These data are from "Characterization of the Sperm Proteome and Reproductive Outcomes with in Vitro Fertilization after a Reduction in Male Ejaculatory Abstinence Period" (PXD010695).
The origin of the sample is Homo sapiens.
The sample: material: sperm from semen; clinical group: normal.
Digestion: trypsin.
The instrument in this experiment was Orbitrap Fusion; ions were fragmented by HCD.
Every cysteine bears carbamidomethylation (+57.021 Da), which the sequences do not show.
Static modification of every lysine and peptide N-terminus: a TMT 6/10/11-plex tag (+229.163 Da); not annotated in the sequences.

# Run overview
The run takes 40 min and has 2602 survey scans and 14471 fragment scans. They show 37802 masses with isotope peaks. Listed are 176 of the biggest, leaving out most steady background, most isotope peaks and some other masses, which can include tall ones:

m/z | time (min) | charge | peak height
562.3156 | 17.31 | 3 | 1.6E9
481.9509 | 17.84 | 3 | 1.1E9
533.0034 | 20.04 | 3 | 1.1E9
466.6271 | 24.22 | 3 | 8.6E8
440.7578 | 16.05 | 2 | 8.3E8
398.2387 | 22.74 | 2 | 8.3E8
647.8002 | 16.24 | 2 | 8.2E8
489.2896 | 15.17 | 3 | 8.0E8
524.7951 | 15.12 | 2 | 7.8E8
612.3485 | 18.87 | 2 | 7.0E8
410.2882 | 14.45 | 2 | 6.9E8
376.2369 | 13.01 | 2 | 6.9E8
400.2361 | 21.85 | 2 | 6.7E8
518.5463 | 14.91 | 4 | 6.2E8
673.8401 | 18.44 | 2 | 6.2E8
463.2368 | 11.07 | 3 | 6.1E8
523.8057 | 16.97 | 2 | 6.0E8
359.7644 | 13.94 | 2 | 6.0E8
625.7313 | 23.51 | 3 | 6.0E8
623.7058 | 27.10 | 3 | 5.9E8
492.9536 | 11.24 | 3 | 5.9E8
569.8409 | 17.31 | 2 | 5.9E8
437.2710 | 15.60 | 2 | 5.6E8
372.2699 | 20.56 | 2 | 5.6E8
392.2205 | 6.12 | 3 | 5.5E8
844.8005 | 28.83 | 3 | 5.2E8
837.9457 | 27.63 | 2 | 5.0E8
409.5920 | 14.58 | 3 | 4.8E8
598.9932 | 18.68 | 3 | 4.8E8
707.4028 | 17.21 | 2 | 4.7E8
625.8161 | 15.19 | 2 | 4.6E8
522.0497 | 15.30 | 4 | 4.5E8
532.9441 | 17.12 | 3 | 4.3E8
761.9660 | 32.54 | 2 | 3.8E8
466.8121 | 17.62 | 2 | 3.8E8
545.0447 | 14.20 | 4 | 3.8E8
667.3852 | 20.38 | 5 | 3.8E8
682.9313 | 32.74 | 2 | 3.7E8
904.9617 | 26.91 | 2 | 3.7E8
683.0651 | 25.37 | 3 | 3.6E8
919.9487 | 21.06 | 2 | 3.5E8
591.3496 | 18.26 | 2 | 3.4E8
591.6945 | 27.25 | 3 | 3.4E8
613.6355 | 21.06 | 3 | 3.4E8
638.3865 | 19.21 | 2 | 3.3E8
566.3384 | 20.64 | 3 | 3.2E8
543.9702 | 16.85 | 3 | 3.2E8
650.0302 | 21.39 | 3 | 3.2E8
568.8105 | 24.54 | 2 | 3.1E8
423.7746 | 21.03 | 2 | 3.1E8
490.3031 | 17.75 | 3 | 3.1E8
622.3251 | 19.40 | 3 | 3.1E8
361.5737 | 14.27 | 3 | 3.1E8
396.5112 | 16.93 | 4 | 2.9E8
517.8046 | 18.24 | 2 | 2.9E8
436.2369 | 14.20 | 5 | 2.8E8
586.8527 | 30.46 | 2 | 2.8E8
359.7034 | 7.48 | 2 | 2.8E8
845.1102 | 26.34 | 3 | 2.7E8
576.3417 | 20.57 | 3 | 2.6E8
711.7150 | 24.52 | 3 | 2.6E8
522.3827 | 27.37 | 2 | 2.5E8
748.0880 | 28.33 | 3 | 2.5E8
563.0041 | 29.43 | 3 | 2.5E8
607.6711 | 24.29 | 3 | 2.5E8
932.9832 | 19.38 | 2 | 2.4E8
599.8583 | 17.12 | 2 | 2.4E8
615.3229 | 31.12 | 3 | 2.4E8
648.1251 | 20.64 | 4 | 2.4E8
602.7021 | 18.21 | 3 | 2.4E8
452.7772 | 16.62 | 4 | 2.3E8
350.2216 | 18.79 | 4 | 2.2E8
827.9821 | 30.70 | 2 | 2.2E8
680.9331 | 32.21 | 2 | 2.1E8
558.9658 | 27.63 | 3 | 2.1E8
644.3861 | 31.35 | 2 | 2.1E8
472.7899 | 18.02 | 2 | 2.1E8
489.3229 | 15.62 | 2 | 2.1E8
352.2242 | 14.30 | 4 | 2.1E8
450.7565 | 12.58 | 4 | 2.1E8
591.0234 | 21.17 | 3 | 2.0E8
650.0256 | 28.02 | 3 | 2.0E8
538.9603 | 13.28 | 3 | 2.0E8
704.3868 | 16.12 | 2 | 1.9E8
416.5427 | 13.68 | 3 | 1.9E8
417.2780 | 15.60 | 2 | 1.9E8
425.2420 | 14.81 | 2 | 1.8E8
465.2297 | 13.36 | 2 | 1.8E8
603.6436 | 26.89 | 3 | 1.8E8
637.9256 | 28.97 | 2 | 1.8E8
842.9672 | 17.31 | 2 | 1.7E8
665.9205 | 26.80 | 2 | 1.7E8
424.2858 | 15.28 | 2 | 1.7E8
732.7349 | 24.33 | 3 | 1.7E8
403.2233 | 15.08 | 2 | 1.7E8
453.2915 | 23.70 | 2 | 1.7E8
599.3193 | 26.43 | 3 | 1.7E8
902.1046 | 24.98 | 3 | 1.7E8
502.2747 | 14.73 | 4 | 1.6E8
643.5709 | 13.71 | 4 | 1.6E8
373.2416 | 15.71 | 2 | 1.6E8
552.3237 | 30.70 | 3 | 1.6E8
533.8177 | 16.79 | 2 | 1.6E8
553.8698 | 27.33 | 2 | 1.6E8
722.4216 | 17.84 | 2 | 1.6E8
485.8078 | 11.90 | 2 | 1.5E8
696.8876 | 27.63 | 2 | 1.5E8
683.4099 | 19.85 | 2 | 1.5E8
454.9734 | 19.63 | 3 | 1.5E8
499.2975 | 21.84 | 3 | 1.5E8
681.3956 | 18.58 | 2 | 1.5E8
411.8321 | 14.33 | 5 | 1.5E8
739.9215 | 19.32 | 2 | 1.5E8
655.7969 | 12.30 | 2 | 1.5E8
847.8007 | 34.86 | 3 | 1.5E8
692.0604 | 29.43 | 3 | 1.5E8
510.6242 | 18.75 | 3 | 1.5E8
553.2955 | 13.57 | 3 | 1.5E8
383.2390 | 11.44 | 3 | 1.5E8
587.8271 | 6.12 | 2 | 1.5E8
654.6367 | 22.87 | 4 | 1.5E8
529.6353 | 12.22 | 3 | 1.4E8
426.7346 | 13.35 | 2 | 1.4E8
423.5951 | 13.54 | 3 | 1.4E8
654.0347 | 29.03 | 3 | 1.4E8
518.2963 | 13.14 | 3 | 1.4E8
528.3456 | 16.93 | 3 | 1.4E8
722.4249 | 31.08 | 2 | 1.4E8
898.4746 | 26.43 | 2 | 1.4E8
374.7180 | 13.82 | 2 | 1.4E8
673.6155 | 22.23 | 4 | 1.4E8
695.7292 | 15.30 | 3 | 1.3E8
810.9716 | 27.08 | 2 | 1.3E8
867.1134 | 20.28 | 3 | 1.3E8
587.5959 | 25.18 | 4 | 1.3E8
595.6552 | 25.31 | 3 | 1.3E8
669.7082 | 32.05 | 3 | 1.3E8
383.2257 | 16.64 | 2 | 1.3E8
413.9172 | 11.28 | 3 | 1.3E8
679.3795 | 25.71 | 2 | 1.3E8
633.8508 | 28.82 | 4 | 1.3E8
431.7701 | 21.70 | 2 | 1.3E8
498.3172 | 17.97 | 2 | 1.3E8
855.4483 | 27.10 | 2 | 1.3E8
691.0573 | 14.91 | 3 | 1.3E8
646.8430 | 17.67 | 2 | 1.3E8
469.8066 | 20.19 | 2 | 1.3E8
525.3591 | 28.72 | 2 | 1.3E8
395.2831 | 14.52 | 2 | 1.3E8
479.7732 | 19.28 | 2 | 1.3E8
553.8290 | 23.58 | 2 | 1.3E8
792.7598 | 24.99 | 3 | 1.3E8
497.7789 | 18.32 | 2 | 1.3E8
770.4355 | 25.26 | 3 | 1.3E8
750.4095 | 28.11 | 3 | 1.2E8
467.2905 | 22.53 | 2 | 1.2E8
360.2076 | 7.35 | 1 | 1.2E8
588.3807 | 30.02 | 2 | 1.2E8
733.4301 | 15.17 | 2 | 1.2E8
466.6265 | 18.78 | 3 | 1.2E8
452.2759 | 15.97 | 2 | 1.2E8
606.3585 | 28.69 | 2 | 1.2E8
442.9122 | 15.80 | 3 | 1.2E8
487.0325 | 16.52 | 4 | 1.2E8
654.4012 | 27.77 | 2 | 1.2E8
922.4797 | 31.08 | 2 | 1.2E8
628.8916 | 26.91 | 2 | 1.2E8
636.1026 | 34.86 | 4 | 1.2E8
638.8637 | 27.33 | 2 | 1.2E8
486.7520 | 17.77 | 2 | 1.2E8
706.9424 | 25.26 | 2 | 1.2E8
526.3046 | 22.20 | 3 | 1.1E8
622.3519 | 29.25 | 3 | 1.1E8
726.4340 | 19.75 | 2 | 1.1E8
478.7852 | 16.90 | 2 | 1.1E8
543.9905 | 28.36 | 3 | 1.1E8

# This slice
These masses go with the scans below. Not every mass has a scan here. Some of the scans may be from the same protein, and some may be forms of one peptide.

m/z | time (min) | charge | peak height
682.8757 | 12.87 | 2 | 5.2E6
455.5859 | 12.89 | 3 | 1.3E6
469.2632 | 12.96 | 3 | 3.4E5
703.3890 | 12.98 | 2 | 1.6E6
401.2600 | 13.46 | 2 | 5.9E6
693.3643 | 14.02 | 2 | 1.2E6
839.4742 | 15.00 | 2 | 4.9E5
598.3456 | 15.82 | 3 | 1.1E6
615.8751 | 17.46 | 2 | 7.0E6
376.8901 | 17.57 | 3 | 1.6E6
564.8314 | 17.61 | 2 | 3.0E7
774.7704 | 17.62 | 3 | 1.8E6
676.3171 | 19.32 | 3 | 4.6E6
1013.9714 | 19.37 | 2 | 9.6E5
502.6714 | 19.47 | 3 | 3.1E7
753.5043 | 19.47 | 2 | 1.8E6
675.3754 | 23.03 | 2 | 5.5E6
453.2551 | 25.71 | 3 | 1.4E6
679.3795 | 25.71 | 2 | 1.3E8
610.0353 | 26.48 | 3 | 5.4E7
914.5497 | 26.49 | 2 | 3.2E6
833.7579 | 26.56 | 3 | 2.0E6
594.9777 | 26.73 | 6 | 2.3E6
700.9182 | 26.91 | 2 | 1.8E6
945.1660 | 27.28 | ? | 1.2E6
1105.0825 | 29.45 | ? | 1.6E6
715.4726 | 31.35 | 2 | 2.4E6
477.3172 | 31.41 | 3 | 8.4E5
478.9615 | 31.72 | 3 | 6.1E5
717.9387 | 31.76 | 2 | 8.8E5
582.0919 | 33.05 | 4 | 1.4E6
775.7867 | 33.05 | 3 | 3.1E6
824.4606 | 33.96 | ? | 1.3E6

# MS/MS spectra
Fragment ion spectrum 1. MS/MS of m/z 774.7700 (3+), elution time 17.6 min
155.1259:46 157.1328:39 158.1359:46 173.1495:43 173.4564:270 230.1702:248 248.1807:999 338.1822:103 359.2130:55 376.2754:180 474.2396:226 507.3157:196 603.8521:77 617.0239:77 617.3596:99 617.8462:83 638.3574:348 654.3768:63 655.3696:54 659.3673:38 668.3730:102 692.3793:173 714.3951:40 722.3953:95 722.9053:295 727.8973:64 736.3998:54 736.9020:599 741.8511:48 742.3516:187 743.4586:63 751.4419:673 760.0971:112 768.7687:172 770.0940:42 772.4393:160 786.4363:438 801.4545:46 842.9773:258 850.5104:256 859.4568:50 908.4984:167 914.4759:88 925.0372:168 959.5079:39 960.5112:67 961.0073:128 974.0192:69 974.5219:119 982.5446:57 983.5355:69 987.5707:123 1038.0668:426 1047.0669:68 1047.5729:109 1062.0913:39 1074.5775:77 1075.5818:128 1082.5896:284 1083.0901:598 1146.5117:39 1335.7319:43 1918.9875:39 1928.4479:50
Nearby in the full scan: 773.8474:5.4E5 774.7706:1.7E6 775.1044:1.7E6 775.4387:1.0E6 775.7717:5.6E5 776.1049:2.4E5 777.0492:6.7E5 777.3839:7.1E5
Proposed sequence: not identified

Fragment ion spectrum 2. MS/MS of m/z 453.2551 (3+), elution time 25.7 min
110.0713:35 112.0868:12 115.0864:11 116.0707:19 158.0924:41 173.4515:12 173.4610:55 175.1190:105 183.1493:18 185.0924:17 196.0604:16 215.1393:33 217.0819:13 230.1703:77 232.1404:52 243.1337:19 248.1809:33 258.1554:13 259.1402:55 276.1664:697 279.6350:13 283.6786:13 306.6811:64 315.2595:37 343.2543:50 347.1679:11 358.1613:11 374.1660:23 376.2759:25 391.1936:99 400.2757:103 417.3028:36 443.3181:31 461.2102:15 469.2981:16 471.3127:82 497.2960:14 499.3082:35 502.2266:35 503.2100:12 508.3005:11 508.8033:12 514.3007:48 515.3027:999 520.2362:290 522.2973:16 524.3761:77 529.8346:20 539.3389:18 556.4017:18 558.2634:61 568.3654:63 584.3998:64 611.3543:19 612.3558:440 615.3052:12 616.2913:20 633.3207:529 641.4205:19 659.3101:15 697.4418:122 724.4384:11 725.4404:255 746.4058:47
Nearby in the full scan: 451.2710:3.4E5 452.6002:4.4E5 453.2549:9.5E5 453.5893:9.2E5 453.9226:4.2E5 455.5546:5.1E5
Proposed sequence: IGDPLLEDTR
Estimated confidence: 99%
Other candidates: none
Source protein: 4-trimethylaminobutyraldehyde dehydrogenase (ALDH9A1, P49189)
Marked peaks: 112.0868 = Imm-R-17, 158.0924 = y1-17, 175.1190 = y1, 215.1393 = LE-28 internal, 217.0819 = DT internal, 230.1703 = intact tag, 243.1337 = LE internal, 258.1554 = y2-18, 259.1402 = y2-17, 276.1664 = y2, 315.2595 = a1, 343.2543 = b1, 358.1613 = LED internal, 374.1660 = y3-17, 391.1936 = y3, 400.2757 = b2, 497.2960 = b3-18, 502.2266 = y4-18, 503.2100 = y4-17, 515.3027 = b3, 520.2362 = y4, 612.3558 = b4, 615.3052 = y5-18, 616.2913 = y5-17, 633.3207 = y5, 697.4418 = a5, 725.4404 = b5, 746.4058 = y6

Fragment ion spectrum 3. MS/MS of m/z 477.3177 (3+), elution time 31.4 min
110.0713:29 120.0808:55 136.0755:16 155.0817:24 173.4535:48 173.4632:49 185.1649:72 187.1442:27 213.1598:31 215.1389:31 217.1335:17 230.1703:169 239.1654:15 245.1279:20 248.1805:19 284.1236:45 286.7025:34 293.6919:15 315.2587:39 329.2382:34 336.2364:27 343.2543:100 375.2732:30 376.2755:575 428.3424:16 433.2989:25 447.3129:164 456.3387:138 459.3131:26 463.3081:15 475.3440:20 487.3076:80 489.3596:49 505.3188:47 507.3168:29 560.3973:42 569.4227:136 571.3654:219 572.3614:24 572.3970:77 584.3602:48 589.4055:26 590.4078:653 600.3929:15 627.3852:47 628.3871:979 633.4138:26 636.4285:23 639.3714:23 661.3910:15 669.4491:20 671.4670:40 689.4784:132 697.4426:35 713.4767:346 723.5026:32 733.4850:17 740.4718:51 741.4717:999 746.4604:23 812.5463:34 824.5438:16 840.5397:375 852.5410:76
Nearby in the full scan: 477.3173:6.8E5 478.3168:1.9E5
Proposed sequence: LIDGIVLTK
Estimated confidence: 99%
Other candidates: none
Source protein: Signal recognition particle receptor subunit alpha (SRPRA, P08240)
Marked peaks: 185.1649 = IV-28 internal, 187.1442 = LT-28 internal, 213.1598 = IV internal, 215.1389 = LT internal, 230.1703 = intact tag, 239.1654 = y2^2+, 286.7025 = y3-18^2+, 315.2587 = a1, 336.2364 = y4-18^2+, 343.2543 = b1, 376.2755 = y1, 428.3424 = a2, 456.3387 = b2, 459.3131 = y2-18, 571.3654 = b3, 572.3970 = y3-18, 590.4078 = y3, 600.3929 = a4, 628.3871 = b4, 671.4670 = y4-18, 689.4784 = y4, 713.4767 = a5, 741.4717 = b5, 812.5463 = a6, 840.5397 = b6

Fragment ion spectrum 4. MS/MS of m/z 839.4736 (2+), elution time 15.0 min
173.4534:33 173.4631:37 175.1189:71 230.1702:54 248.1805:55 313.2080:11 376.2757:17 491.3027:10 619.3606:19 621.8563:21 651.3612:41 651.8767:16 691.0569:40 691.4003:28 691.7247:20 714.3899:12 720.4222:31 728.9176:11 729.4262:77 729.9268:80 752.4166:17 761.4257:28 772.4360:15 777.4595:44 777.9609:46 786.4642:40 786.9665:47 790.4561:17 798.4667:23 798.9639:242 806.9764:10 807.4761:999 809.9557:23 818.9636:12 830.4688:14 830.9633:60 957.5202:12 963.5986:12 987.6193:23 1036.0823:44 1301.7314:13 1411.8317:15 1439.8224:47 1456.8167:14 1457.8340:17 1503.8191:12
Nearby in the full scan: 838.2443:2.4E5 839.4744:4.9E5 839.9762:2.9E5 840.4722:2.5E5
Proposed sequence: M(+15.99)GPLINRPHLER
Estimated confidence: 90%
Other candidates: none
Source protein: 4-trimethylaminobutyraldehyde dehydrogenase (ALDH9A1, P49189)
Marked peaks: 175.1189 = y1, 230.1702 = intact tag, 651.3612 = y5, 752.4166 = b11^2+, 807.4761 = p-64^2+, 830.4688 = p-18^2+, 830.9633 = p-17^2+, 1301.7314 = y11, 1439.8224 = b11-64, 1503.8191 = b11

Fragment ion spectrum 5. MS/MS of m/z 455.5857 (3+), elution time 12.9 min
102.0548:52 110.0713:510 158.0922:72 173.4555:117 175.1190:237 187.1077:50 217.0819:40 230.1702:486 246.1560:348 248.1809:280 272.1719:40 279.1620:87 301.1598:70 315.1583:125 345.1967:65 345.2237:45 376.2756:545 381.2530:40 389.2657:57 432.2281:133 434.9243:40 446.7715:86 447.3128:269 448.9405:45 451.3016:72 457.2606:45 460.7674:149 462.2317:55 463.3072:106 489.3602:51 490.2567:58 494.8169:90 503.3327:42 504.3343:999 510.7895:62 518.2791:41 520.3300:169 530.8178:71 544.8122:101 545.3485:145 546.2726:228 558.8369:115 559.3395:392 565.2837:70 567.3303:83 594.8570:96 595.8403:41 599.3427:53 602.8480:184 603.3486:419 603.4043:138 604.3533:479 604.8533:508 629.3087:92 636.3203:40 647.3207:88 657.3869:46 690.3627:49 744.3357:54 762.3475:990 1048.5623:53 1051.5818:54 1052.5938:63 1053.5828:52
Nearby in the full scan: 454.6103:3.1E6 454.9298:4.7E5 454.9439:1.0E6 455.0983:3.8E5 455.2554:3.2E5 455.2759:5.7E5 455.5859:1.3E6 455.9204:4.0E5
Proposed sequence: DSNTDVGAK
Estimated confidence: 99%
Other candidates: none
Source protein: Phenylalanine--tRNA ligase beta subunit (FARSB, Q9NSD9)
Marked peaks: 230.1702 = intact tag, 345.1967 = b1, 376.2756 = y1, 432.2281 = b2, 447.3128 = y2, 504.3343 = y3, 518.2791 = a3, 546.2726 = b3, 603.4043 = y4, 629.3087 = b4-18, 647.3207 = b4, 744.3357 = b5-18, 762.3475 = b5

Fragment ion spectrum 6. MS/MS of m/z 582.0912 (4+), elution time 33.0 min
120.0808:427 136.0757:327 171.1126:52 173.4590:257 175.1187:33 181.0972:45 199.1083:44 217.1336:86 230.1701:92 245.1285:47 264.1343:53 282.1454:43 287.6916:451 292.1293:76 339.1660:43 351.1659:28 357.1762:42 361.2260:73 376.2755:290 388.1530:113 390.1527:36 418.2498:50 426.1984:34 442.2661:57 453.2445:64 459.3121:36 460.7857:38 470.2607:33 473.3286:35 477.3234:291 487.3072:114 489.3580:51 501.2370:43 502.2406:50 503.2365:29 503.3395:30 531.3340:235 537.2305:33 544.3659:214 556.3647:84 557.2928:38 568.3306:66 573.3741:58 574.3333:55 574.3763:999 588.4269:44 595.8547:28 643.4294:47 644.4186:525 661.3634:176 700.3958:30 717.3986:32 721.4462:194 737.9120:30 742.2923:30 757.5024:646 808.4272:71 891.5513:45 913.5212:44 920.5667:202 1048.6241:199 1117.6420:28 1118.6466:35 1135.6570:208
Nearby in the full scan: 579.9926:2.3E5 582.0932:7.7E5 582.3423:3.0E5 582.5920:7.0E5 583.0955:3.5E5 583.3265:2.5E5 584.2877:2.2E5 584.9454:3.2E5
Proposed sequence: STLLLYQSPTTGLFPTK
Estimated confidence: 99%
Other candidates: none
Source protein: Phosphorylase b kinase regulatory subunit beta (PHKB, Q93100)
Marked peaks: 120.0808 = Imm-F, 136.0757 = Imm-Y, 171.1126 = GL internal, 181.0972 = PT-18 internal, 199.1083 = PT internal, 217.1336 = FP-28 internal, 230.1701 = intact tag, 245.1285 = FP internal, 264.1343 = YQ-28 internal, 287.6916 = y3^2+, 292.1293 = YQ internal, 357.1762 = PTTG internal, 361.2260 = y4^2+, 376.2755 = y1, 418.2498 = b2, 459.3121 = y2-18, 470.2607 = PTTGL internal, 477.3234 = y2, 503.3395 = a3, 531.3340 = b3, 556.3647 = y3-18, 574.3763 = y3, 595.8547 = y9^2+, 644.4186 = b4, 721.4462 = y4, 757.5024 = b5, 891.5513 = y6, 920.5667 = b6, 1048.6241 = b7, 1117.6420 = b8-18, 1118.6466 = b8-18 M+1, 1135.6570 = b8

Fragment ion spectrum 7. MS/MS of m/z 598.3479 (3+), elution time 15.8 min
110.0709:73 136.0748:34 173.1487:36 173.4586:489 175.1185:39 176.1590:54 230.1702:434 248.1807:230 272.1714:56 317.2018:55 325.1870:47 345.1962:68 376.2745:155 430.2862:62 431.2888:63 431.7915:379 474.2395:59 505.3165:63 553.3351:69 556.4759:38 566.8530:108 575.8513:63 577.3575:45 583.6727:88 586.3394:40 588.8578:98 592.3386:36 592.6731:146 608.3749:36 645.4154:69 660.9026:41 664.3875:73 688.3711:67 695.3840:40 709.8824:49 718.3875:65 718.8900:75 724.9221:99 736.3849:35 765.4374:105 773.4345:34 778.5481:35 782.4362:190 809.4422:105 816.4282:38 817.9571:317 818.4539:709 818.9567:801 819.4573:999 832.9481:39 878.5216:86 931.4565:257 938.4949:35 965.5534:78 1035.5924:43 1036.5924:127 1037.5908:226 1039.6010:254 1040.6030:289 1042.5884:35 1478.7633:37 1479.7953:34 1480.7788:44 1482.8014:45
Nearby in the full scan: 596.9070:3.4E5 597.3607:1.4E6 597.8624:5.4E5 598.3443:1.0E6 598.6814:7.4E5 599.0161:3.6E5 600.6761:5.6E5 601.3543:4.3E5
Proposed sequence: DETIQDKEK
Estimated confidence: 99%
Other candidates: none
Source protein: Cilia- and flagella-associated protein 57 (CFAP57, Q96MR6)
Marked peaks: 230.1702 = intact tag, 317.2018 = a1, 345.1962 = b1, 376.2745 = y1, 431.7915 = y3^2+, 474.2395 = b2, 505.3165 = y2, 553.3351 = y5^2+, 592.3386 = p-18^3+, 592.6731 = p-17^3+, 688.3711 = b4, 724.9221 = y8^2+, 816.4282 = b5, 931.4565 = b6

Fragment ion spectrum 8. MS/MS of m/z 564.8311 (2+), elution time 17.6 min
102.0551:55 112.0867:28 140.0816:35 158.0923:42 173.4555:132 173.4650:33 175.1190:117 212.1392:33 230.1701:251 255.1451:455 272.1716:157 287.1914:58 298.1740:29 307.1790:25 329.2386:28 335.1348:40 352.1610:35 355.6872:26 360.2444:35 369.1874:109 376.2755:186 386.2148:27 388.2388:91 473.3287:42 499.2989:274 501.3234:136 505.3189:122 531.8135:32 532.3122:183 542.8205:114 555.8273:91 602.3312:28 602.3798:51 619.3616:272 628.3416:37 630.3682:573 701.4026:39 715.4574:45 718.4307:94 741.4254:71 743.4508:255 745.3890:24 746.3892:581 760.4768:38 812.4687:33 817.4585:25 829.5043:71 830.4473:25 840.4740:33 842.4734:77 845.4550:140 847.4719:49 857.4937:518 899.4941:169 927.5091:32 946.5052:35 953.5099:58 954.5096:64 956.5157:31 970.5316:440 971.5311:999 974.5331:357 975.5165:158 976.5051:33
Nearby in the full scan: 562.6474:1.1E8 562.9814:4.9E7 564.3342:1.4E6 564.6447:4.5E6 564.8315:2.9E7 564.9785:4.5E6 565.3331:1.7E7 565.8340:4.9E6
Proposed sequence: GTIEINPR
Estimated confidence: 99%
Other candidates: none
Source protein: Quinone oxidoreductase (CRYZ, Q08257)
Marked peaks: 102.0551 = Imm-E, 112.0867 = Imm-R-17, 158.0923 = y1-17, 175.1190 = y1, 230.1701 = intact tag, 255.1451 = y2-17, 272.1716 = y2, 287.1914 = b1, 360.2444 = a2, 369.1874 = y3-17, 386.2148 = y3, 388.2388 = b2, 473.3287 = a3, 499.2989 = y4, 501.3234 = b3, 555.8273 = p-18^2+, 628.3416 = y5, 630.3682 = b4, 715.4574 = a5, 741.4254 = y6, 743.4508 = b5, 829.5043 = a6, 840.4740 = b6-17, 842.4734 = y7, 857.4937 = b6

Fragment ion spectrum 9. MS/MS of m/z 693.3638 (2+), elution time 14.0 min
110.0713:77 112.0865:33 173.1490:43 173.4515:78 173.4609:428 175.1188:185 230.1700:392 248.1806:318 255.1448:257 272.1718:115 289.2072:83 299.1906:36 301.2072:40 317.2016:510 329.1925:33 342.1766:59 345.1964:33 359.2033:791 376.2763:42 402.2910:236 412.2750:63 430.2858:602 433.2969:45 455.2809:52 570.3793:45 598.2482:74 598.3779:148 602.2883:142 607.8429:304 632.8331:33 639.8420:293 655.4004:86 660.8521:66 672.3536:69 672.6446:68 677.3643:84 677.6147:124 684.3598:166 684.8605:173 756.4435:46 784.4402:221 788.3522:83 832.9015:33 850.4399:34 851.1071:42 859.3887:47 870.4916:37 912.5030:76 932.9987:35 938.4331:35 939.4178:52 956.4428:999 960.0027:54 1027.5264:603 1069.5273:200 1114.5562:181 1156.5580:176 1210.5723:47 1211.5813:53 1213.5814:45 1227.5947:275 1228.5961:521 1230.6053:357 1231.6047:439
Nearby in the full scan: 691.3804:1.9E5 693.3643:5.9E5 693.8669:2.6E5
Proposed sequence: SLPAGEQDSPR
Estimated confidence: 99%
Other candidates: none
Source protein: Rho GTPase-activating protein 6 (ARHGAP6, O43182)
Marked peaks: 112.0865 = Imm-R-17, 175.1188 = y1, 230.1700 = intact tag, 255.1448 = y2-17, 272.1718 = y2, 289.2072 = a1, 317.2016 = b1, 342.1766 = y3-17, 359.2033 = y3, 402.2910 = a2, 412.2750 = b2-18, 430.2858 = b2, 570.3793 = a4, 598.2482 = PAGEQD internal, 598.3779 = b4, 602.2883 = y5, 655.4004 = b5, 684.3598 = p-18^2+, 684.8605 = p-18^2+ M+1, 756.4435 = a6, 784.4402 = b6, 788.3522 = y7, 859.3887 = y8, 912.5030 = b7, 938.4331 = y9-18, 939.4178 = y9-17, 956.4428 = y9, 1027.5264 = b8, 1069.5273 = y10, 1114.5562 = b9

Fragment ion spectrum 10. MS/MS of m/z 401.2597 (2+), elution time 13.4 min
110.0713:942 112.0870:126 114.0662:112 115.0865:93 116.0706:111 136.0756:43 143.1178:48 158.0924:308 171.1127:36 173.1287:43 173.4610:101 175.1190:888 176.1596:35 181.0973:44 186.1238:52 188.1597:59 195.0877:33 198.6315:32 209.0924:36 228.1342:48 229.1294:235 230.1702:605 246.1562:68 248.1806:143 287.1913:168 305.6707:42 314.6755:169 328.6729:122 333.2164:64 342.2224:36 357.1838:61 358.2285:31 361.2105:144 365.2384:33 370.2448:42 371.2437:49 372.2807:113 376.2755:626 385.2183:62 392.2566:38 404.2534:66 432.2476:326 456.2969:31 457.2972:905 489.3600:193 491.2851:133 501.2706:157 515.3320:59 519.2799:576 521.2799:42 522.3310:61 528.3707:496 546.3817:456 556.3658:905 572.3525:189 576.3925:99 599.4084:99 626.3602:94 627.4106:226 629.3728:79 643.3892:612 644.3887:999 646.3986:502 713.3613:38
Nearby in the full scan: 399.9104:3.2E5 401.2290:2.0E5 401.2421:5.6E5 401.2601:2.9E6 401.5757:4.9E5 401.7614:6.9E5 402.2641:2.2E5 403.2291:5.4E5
Proposed sequence: no peptide assigned

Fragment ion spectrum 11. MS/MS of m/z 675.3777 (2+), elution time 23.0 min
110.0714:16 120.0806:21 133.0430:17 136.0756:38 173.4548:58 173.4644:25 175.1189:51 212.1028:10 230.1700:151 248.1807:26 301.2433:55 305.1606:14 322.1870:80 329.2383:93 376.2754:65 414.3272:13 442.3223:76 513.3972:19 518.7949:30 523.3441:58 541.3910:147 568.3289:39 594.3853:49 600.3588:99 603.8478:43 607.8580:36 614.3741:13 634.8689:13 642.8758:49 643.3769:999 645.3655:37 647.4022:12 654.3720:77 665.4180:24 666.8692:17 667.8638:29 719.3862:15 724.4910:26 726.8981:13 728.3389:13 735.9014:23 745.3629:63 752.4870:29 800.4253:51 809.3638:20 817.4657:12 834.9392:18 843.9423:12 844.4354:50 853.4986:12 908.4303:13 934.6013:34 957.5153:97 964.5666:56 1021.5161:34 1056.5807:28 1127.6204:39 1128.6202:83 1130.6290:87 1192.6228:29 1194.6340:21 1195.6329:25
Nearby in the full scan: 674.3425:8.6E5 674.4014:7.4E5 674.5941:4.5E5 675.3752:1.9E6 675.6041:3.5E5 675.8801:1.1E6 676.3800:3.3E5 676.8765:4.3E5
Proposed sequence: VIVPNM(+15.99)EFR
Estimated confidence: 99%
Other candidates: none
Source protein: Exportin-2 (CSE1L, P55060)
Marked peaks: 120.0806 = Imm-F, 175.1189 = y1, 230.1700 = intact tag, 301.2433 = a1, 305.1606 = y2-17, 322.1870 = y2, 329.2383 = b1, 414.3272 = a2, 442.3223 = b2, 513.3972 = a3, 541.3910 = b3, 643.3769 = p-64^2+, 666.8692 = p-17^2+, 724.4910 = a5, 745.3629 = y6-64, 752.4870 = b5, 809.3638 = y6, 844.4354 = y7-64, 908.4303 = y7, 957.5153 = y8-64, 964.5666 = b7-64, 1021.5161 = y8

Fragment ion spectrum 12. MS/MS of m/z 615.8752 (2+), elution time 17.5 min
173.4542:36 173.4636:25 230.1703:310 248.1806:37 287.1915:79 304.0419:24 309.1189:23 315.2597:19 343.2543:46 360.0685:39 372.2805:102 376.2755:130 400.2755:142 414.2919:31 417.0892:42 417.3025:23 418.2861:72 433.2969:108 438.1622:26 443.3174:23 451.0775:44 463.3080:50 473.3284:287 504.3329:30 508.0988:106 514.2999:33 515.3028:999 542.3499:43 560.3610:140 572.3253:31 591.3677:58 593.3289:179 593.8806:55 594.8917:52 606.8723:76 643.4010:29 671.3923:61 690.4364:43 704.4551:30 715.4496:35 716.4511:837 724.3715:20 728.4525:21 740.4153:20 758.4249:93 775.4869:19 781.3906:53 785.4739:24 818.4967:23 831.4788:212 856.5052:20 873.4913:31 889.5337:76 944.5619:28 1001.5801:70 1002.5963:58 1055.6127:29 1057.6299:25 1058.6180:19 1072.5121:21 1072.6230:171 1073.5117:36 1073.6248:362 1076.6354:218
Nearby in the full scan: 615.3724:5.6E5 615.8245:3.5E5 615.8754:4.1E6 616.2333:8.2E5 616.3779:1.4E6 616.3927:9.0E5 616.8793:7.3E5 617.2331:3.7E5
Proposed sequence: GIN(+0.98)GVSPK
Estimated confidence: 99%
Other candidates: none
Source protein: Large ribosomal subunit protein uL30 (RPL7, P18124)
Marked peaks: 230.1703 = intact tag, 287.1915 = b1, 372.2805 = a2, 376.2755 = y1, 400.2755 = b2, 473.3284 = y2, 515.3028 = b3, 542.3499 = y3-18, 560.3610 = y3, 572.3253 = b4, 606.8723 = p-18^2+, 643.4010 = a5, 671.3923 = b5, 716.4511 = y5, 740.4153 = b6-18, 758.4249 = b6, 831.4788 = y6, 944.5619 = y7

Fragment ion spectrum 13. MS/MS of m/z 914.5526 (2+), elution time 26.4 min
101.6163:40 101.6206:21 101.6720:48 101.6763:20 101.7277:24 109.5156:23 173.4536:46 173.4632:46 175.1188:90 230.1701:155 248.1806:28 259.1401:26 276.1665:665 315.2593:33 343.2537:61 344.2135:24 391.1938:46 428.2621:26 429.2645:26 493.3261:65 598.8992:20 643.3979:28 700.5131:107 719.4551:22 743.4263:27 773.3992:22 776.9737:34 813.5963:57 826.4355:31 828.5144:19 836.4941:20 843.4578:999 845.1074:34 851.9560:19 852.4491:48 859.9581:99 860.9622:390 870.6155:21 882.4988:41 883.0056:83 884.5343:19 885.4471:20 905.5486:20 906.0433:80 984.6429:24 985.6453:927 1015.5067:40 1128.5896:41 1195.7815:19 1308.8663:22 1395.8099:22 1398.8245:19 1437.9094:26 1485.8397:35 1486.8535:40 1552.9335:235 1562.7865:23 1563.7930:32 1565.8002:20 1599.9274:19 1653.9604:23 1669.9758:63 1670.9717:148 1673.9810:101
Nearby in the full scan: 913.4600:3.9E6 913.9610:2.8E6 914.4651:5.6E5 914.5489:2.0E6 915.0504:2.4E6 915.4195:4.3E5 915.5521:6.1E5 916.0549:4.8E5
Compared with scan 2, the neutral mass is about 470.35 Da heavier. Recurring here: scan 2's b1, y1, y2 and y3. Moved by the same mass: that scan's b2 to 870.6155 (b4 here), b3 to 985.6453 (b5 here), b5 to 1195.7815 (b7 here).
Proposed sequence: IKIGDPLLEDTR
Estimated confidence: 99%
Other candidates: none
Source protein: 4-trimethylaminobutyraldehyde dehydrogenase (ALDH9A1, P49189)
Marked peaks: 175.1188 = y1, 230.1701 = intact tag, 259.1401 = y2-17, 276.1665 = y2, 315.2593 = a1, 343.2537 = b1, 391.1938 = y3, 643.3979 = KIGD internal, 700.5131 = b2, 719.4551 = b9^2+, 743.4263 = y11^2+, 776.9737 = b10^2+, 813.5963 = b3, 826.4355 = y7-17, 843.4578 = y7, 870.6155 = b4, 905.5486 = p-18^2+, 906.0433 = p-17^2+, 985.6453 = b5, 1015.5067 = y9, 1128.5896 = y10, 1195.7815 = b7, 1308.8663 = b8, 1437.9094 = b9, 1485.8397 = y11, 1486.8535 = y11 M+1, 1552.9335 = b10

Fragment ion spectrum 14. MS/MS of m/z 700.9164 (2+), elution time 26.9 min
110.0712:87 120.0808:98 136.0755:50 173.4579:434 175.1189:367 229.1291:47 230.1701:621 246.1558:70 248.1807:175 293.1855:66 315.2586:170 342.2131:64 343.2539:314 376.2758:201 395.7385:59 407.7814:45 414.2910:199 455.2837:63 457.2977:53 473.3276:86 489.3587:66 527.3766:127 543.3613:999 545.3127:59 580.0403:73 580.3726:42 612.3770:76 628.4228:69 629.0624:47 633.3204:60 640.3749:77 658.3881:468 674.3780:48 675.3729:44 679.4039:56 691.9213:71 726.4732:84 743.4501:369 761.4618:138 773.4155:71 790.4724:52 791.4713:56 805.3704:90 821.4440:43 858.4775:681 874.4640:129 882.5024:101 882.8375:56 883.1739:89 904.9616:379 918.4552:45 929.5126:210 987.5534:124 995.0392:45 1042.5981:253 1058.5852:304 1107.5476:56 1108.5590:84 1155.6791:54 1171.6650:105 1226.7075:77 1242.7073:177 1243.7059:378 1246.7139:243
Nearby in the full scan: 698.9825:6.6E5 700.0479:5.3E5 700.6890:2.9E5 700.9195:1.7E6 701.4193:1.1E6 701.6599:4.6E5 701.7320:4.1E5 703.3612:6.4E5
Proposed sequence: IALTDN(+0.98)ALIAR
Estimated confidence: 99%
Other candidates: none
Source protein: Large ribosomal subunit protein uL30 (RPL7, P18124)
Marked peaks: 175.1189 = y1, 229.1291 = y2-17, 230.1701 = intact tag, 246.1558 = y2, 315.2586 = a1, 342.2131 = y3-17, 343.2539 = b1, 414.2910 = b2, 527.3766 = b3, 543.3613 = y5, 628.4228 = b4, 658.3881 = y6, 743.4501 = b5, 773.4155 = y7, 858.4775 = b6, 874.4640 = y8, 929.5126 = b7, 987.5534 = y9, 1042.5981 = b8, 1058.5852 = y10, 1155.6791 = b9

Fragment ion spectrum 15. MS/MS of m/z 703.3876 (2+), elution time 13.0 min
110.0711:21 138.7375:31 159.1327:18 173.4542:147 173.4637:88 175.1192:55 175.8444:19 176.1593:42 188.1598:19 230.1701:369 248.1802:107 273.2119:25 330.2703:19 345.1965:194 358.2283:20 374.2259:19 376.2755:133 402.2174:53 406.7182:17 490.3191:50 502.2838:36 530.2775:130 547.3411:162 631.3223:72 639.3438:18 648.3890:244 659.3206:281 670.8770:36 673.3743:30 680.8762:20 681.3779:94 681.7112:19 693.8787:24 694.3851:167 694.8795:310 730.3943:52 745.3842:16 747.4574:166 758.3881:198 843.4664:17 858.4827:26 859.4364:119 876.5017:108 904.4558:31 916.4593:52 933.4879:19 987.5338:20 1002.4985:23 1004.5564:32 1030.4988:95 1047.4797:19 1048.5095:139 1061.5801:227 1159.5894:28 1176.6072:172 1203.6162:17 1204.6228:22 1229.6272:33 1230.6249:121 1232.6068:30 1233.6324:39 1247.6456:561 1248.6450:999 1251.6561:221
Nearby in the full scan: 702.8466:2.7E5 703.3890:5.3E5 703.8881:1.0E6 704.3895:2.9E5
Proposed sequence: DGQEVTGNK
Estimated confidence: 99%
Other candidates: none
Source protein: Rho GTPase-activating protein 6 (ARHGAP6, O43182)
Marked peaks: 230.1701 = intact tag, 345.1965 = b1, 376.2755 = y1, 402.2174 = b2, 490.3191 = y2, 502.2838 = a3, 530.2775 = b3, 547.3411 = y3, 631.3223 = a4, 648.3890 = y4, 659.3206 = b4, 694.3851 = p-18^2+, 694.8795 = p-17^2+, 730.3943 = a5, 747.4574 = y5, 758.3881 = b5, 858.4827 = y6-18, 859.4364 = b6, 876.5017 = y6, 916.4593 = b7, 987.5338 = y7-17, 1004.5564 = y7, 1030.4988 = b8, 1061.5801 = y8

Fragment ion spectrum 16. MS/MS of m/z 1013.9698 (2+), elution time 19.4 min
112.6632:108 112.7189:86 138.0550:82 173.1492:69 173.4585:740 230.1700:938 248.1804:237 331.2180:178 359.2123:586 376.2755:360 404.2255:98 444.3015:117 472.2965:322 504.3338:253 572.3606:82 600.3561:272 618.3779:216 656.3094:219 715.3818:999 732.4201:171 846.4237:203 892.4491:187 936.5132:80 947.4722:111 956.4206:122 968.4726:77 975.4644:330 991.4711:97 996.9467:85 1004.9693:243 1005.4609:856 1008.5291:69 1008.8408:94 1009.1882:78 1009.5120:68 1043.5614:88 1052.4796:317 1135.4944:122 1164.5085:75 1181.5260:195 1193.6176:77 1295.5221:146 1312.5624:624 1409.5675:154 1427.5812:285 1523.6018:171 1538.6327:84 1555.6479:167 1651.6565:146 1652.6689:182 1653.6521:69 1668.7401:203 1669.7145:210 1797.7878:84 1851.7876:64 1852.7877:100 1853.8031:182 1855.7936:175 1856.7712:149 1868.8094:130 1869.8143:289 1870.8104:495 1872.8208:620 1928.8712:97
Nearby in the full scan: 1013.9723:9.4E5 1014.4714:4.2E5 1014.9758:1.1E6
Proposed sequence: ELQDMECCNNQK
Estimated confidence: 99%
Other candidates: none
Source protein: Cilia- and flagella-associated protein 57 (CFAP57, Q96MR6)
Marked peaks: 230.1700 = intact tag, 331.2180 = a1, 359.2123 = b1, 376.2755 = y1, 444.3015 = a2, 472.2965 = b2, 504.3338 = y2, 572.3606 = a3, 600.3561 = b3, 618.3779 = y3, 715.3818 = b4, 732.4201 = y4, 846.4237 = b5, 892.4491 = y5, 947.4722 = a6, 975.4644 = b6, 1004.9693 = p-18^2+, 1005.4609 = p-17^2+, 1052.4796 = y6, 1135.4944 = b7, 1181.5260 = y7, 1295.5221 = b8, 1312.5624 = y8, 1409.5675 = b9, 1427.5812 = y9, 1523.6018 = b10, 1538.6327 = y10-17, 1555.6479 = y10, 1651.6565 = b11, 1652.6689 = b11 M+1, 1668.7401 = y11

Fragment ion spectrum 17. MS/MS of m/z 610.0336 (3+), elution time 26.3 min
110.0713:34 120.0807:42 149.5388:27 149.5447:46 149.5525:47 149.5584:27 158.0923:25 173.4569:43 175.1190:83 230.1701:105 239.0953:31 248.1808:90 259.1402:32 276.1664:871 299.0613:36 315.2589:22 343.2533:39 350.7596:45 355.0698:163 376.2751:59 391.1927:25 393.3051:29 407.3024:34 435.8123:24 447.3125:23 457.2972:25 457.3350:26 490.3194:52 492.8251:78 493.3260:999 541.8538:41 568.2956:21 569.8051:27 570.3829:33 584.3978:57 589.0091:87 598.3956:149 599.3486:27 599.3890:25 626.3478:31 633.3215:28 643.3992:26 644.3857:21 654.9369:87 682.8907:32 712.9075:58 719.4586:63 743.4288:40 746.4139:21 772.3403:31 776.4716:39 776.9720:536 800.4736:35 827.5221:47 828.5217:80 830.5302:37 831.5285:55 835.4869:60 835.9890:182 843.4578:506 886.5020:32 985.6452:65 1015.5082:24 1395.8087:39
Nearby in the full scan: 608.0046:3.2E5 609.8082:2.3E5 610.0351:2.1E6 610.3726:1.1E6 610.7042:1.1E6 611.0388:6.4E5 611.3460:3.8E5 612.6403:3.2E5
Same neutral mass as scan 13, at another charge and at about the same time. Recurring here: scan 13's b9^2+, b10^2+, y1, y2, y3, y7, y9 and y11^2+.
Proposed sequence: IKIGDPLLEDTR
Estimated confidence: 99%
Other candidates: none
Source protein: 4-trimethylaminobutyraldehyde dehydrogenase (ALDH9A1, P49189)
Marked peaks: 158.0923 = y1-17, 175.1190 = y1, 230.1701 = intact tag, 259.1402 = y2-17, 276.1664 = y2, 315.2589 = a1, 343.2533 = b1, 350.7596 = b2^2+, 391.1927 = y3, 407.3024 = b3^2+, 435.8123 = b4^2+, 493.3260 = b5^2+, 541.8538 = b6^2+, 568.2956 = PLLED internal, 598.3956 = b7^2+, 633.3215 = y5, 643.3992 = KIGD internal, 654.9369 = b8^2+, 719.4586 = b9^2+, 743.4288 = y11^2+, 776.9720 = b10^2+, 843.4578 = y7, 985.6452 = b5, 1015.5082 = y9

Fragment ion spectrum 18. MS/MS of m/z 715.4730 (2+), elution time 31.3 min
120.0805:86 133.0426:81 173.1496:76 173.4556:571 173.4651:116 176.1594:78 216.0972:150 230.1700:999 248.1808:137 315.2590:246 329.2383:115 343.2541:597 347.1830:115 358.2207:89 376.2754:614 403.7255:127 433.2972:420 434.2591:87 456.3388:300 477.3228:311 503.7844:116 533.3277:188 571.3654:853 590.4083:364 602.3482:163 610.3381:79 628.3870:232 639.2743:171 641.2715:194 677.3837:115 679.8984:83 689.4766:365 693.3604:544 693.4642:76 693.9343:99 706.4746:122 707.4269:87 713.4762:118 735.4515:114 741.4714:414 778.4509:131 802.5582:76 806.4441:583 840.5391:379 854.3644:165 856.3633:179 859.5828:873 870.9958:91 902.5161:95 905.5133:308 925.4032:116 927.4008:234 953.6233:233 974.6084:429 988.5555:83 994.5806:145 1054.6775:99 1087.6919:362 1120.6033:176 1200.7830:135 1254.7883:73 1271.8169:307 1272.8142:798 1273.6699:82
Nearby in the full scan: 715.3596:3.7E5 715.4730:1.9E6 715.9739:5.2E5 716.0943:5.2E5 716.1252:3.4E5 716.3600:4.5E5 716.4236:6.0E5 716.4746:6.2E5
Same neutral mass as scan 3, at another charge and at about the same time. Recurring here: scan 3's b2, b3, b4, b5, b6, y1, y3 and y4.
Proposed sequence: LIDGIVLTK
Estimated confidence: 99%
Other candidates: none
Source protein: Signal recognition particle receptor subunit alpha (SRPRA, P08240)
Marked peaks: 230.1700 = intact tag, 315.2590 = a1, 343.2541 = b1, 376.2754 = y1, 456.3388 = b2, 477.3228 = y2, 571.3654 = b3, 590.4083 = y3, 628.3870 = b4, 689.4766 = y4, 706.4746 = p-18^2+, 713.4762 = a5, 741.4714 = b5, 802.5582 = y5, 840.5391 = b6, 859.5828 = y6, 953.6233 = b7, 974.6084 = y7, 1054.6775 = b8, 1087.6919 = y8

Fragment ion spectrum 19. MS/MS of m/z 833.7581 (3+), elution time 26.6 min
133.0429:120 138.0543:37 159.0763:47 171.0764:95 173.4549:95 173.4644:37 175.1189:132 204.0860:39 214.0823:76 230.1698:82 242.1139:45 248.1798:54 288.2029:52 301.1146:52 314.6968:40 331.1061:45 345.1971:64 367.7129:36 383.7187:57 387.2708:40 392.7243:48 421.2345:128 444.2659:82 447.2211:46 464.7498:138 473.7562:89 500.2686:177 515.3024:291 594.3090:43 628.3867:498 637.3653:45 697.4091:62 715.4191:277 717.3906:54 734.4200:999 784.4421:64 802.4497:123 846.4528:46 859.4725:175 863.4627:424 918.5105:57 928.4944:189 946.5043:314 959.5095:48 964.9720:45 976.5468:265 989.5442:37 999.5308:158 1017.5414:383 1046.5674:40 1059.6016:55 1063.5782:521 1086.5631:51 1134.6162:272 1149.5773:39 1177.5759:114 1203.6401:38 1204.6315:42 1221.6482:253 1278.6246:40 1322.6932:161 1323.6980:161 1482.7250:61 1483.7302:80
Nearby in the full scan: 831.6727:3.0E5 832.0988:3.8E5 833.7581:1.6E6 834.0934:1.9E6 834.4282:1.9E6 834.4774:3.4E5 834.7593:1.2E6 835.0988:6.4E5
Proposed sequence: DVALSSGSACTSASLEPSYVLR
Estimated confidence: 99%
Other candidates: none
Source protein: Cysteine desulfurase (NFS1, Q9Y697)
Marked peaks: 133.0429 = Imm-C(cam), 159.0763 = SA internal, 175.1189 = y1, 230.1698 = intact tag, 288.2029 = y2, 345.1971 = b1, 367.7129 = y6^2+, 387.2708 = y3, 444.2659 = b2, 447.2211 = PSYV internal, 515.3024 = b3, 628.3867 = b4, 637.3653 = y5, 697.4091 = b5-18, 715.4191 = b5, 717.3906 = y6-17, 734.4200 = y6, 784.4421 = b6-18, 802.4497 = b6, 859.4725 = b7, 863.4627 = y7, 918.5105 = a8, 928.4944 = b8-18, 946.5043 = b8, 976.5468 = y8, 989.5442 = a9, 999.5308 = b9-18, 1017.5414 = b9, 1063.5782 = y9, 1134.6162 = y10, 1149.5773 = a10, 1177.5759 = b10, 1203.6401 = y11-18, 1204.6315 = y11-17, 1221.6482 = y11, 1278.6246 = b11, 1322.6932 = y12, 1323.6980 = y12 M+1, 1482.7250 = y13, 1483.7302 = y13 M+1

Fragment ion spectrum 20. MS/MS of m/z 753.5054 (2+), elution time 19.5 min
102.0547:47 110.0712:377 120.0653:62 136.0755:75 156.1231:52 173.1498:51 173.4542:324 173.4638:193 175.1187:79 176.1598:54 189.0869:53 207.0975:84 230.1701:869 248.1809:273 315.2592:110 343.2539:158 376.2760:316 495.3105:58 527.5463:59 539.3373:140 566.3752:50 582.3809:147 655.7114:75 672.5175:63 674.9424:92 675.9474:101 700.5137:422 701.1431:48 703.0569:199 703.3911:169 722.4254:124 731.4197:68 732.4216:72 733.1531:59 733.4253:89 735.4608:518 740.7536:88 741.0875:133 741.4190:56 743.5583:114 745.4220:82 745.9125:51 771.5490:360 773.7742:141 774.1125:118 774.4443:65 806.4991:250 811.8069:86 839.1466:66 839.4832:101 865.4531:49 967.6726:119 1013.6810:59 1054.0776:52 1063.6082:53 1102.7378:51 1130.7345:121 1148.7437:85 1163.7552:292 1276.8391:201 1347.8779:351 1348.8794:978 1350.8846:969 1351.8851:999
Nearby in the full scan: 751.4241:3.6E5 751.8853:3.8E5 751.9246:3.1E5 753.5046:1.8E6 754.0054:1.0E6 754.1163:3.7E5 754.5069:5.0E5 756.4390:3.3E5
Proposed sequence: IKAPVYK
Estimated confidence: 90%
Other candidates: none
Source protein: Phenylalanine--tRNA ligase beta subunit (FARSB, Q9NSD9)
Marked peaks: 136.0755 = Imm-Y, 230.1701 = intact tag, 315.2592 = a1, 343.2539 = b1, 376.2760 = y1, 539.3373 = y2, 582.3809 = y6^2+, 672.5175 = a2, 700.5137 = b2, 735.4608 = y4, 743.5583 = a3, 771.5490 = b3, 806.4991 = y5, 967.6726 = b5, 1102.7378 = a6, 1130.7345 = b6, 1163.7552 = y6

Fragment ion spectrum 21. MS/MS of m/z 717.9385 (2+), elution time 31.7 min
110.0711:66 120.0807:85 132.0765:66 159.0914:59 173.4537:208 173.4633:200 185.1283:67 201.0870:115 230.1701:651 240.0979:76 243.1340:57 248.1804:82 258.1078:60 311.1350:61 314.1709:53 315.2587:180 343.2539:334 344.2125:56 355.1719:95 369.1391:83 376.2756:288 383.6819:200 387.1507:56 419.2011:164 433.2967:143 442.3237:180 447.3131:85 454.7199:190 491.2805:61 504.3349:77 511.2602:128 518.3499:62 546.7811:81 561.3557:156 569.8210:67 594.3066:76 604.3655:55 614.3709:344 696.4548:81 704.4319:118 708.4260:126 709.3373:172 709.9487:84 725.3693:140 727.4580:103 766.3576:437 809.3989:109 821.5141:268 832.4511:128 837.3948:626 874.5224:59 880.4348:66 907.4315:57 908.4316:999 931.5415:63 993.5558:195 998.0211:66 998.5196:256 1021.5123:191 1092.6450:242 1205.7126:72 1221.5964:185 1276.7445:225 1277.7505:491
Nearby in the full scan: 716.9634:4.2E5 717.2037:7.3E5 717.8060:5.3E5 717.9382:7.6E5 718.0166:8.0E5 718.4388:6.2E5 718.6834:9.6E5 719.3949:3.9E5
Proposed sequence: IVGDLFGAGK
Estimated confidence: 99%
Other candidates: none
Source protein: Methionine synthase (MTR, Q99707)
Marked peaks: 120.0807 = Imm-F, 230.1701 = intact tag, 315.2587 = a1, 343.2539 = b1, 376.2756 = y1, 433.2967 = y2, 442.3237 = b2, 504.3349 = y3, 561.3557 = y4, 614.3709 = b4, 708.4260 = y5, 727.4580 = b5, 821.5141 = y6, 874.5224 = b6, 931.5415 = b7, 993.5558 = y8

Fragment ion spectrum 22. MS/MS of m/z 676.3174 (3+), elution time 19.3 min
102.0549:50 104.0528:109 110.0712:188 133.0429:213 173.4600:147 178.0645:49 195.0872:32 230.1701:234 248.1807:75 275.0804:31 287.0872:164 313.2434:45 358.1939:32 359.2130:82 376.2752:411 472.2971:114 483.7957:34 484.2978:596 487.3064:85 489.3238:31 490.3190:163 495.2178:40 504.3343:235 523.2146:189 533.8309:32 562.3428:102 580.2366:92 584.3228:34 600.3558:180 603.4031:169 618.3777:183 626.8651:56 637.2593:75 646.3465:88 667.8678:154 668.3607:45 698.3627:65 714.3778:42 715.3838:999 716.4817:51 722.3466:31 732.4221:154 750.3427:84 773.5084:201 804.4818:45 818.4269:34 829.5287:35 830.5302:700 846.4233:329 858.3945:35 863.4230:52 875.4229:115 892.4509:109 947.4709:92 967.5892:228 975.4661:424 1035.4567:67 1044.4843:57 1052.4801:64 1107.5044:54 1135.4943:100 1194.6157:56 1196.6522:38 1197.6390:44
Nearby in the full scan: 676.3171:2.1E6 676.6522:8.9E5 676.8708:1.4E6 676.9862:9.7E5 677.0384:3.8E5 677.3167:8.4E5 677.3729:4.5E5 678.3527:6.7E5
Same neutral mass as scan 16, at another charge and at about the same time. Shared peaks include scan 16's b6, b7, y1, y2, y3, y4, y5 and y6.
Proposed sequence: ELQDMECCNNQK
Estimated confidence: 99%
Other candidates: none
Source protein: Cilia- and flagella-associated protein 57 (CFAP57, Q96MR6)
Marked peaks: 102.0549 = Imm-E, 104.0528 = Imm-M, 133.0429 = Imm-C(cam), 230.1701 = intact tag, 275.0804 = CN internal, 359.2130 = b1, 376.2752 = y1, 472.2971 = b2, 487.3064 = y2-17, 504.3343 = y2, 600.3558 = b3, 618.3777 = y3, 698.3627 = b4-17, 715.3838 = b4, 732.4221 = y4, 818.4269 = a5, 846.4233 = b5, 875.4229 = y5-17, 892.4509 = y5, 947.4709 = a6, 975.4661 = b6, 1035.4567 = y6-17, 1052.4801 = y6, 1107.5044 = a7, 1135.4943 = b7

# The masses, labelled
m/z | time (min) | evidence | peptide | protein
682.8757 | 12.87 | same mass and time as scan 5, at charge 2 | DSNTDVGAK | FARSB
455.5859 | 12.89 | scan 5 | DSNTDVGAK | FARSB
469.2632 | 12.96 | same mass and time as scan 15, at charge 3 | DGQEVTGNK | ARHGAP6
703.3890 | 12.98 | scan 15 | DGQEVTGNK | ARHGAP6
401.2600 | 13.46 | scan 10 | unlabelled | -
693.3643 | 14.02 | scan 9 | SLPAGEQDSPR | ARHGAP6
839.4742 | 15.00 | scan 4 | M(+15.99)GPLINRPHLER | ALDH9A1
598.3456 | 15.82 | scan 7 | DETIQDKEK | CFAP57
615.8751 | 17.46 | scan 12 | GIN(+0.98)GVSPK | RPL7
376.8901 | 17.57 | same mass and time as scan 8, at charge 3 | GTIEINPR | CRYZ
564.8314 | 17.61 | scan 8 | GTIEINPR | CRYZ
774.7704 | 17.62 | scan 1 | unlabelled | -
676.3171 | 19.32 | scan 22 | ELQDMECCNNQK | CFAP57
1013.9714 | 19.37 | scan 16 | ELQDMECCNNQK | CFAP57
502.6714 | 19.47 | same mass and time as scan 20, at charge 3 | IKAPVYK | FARSB
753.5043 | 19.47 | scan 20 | IKAPVYK | FARSB
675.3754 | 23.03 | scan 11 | VIVPNM(+15.99)EFR | CSE1L
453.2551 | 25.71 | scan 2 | IGDPLLEDTR | ALDH9A1
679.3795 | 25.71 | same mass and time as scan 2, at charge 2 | IGDPLLEDTR | ALDH9A1
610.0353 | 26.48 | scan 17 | IKIGDPLLEDTR | ALDH9A1
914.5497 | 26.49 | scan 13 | IKIGDPLLEDTR | ALDH9A1
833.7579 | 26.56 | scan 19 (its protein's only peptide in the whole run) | DVALSSGSACTSASLEPSYVLR | NFS1 (rests on one peptide)
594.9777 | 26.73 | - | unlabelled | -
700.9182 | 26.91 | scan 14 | IALTDN(+0.98)ALIAR | RPL7
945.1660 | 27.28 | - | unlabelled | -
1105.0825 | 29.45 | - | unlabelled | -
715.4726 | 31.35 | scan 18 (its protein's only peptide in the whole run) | LIDGIVLTK | SRPRA (rests on one peptide)
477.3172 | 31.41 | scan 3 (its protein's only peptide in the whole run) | LIDGIVLTK | SRPRA (rests on one peptide)
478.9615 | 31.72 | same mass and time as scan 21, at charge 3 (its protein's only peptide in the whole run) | IVGDLFGAGK | MTR (rests on one peptide)
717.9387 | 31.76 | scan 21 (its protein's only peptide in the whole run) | IVGDLFGAGK | MTR (rests on one peptide)
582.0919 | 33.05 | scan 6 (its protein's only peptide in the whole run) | STLLLYQSPTTGLFPTK | PHKB (rests on one peptide)
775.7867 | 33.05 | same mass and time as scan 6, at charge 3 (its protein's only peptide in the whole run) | STLLLYQSPTTGLFPTK | PHKB (rests on one peptide)
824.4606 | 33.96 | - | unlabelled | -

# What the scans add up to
- Scans 2, 4, 13 and 17: 3 peptides of 4-trimethylaminobutyraldehyde dehydrogenase (ALDH9A1, P49189). These scans cover residues 315-338 of its 494 residues.
- Scans 5 and 20: 2 peptides of Phenylalanine--tRNA ligase beta subunit (FARSB, Q9NSD9). These scans cover residues 91-97 and 484-492 of its 589 residues.
- Scans 7, 16 and 22: 2 peptides of Cilia- and flagella-associated protein 57 (CFAP57, Q96MR6). These scans cover residues 776-787 and 949-957 of its 1250 residues.
- Scans 9 and 15: 2 peptides of Rho GTPase-activating protein 6 (ARHGAP6, O43182). These scans cover residues 540-548 and 931-941 of its 974 residues.
- Scans 12 and 14: 2 peptides of Large ribosomal subunit protein uL30 (RPL7, P18124). These scans cover residues 97-104 and 167-177 of its 248 residues.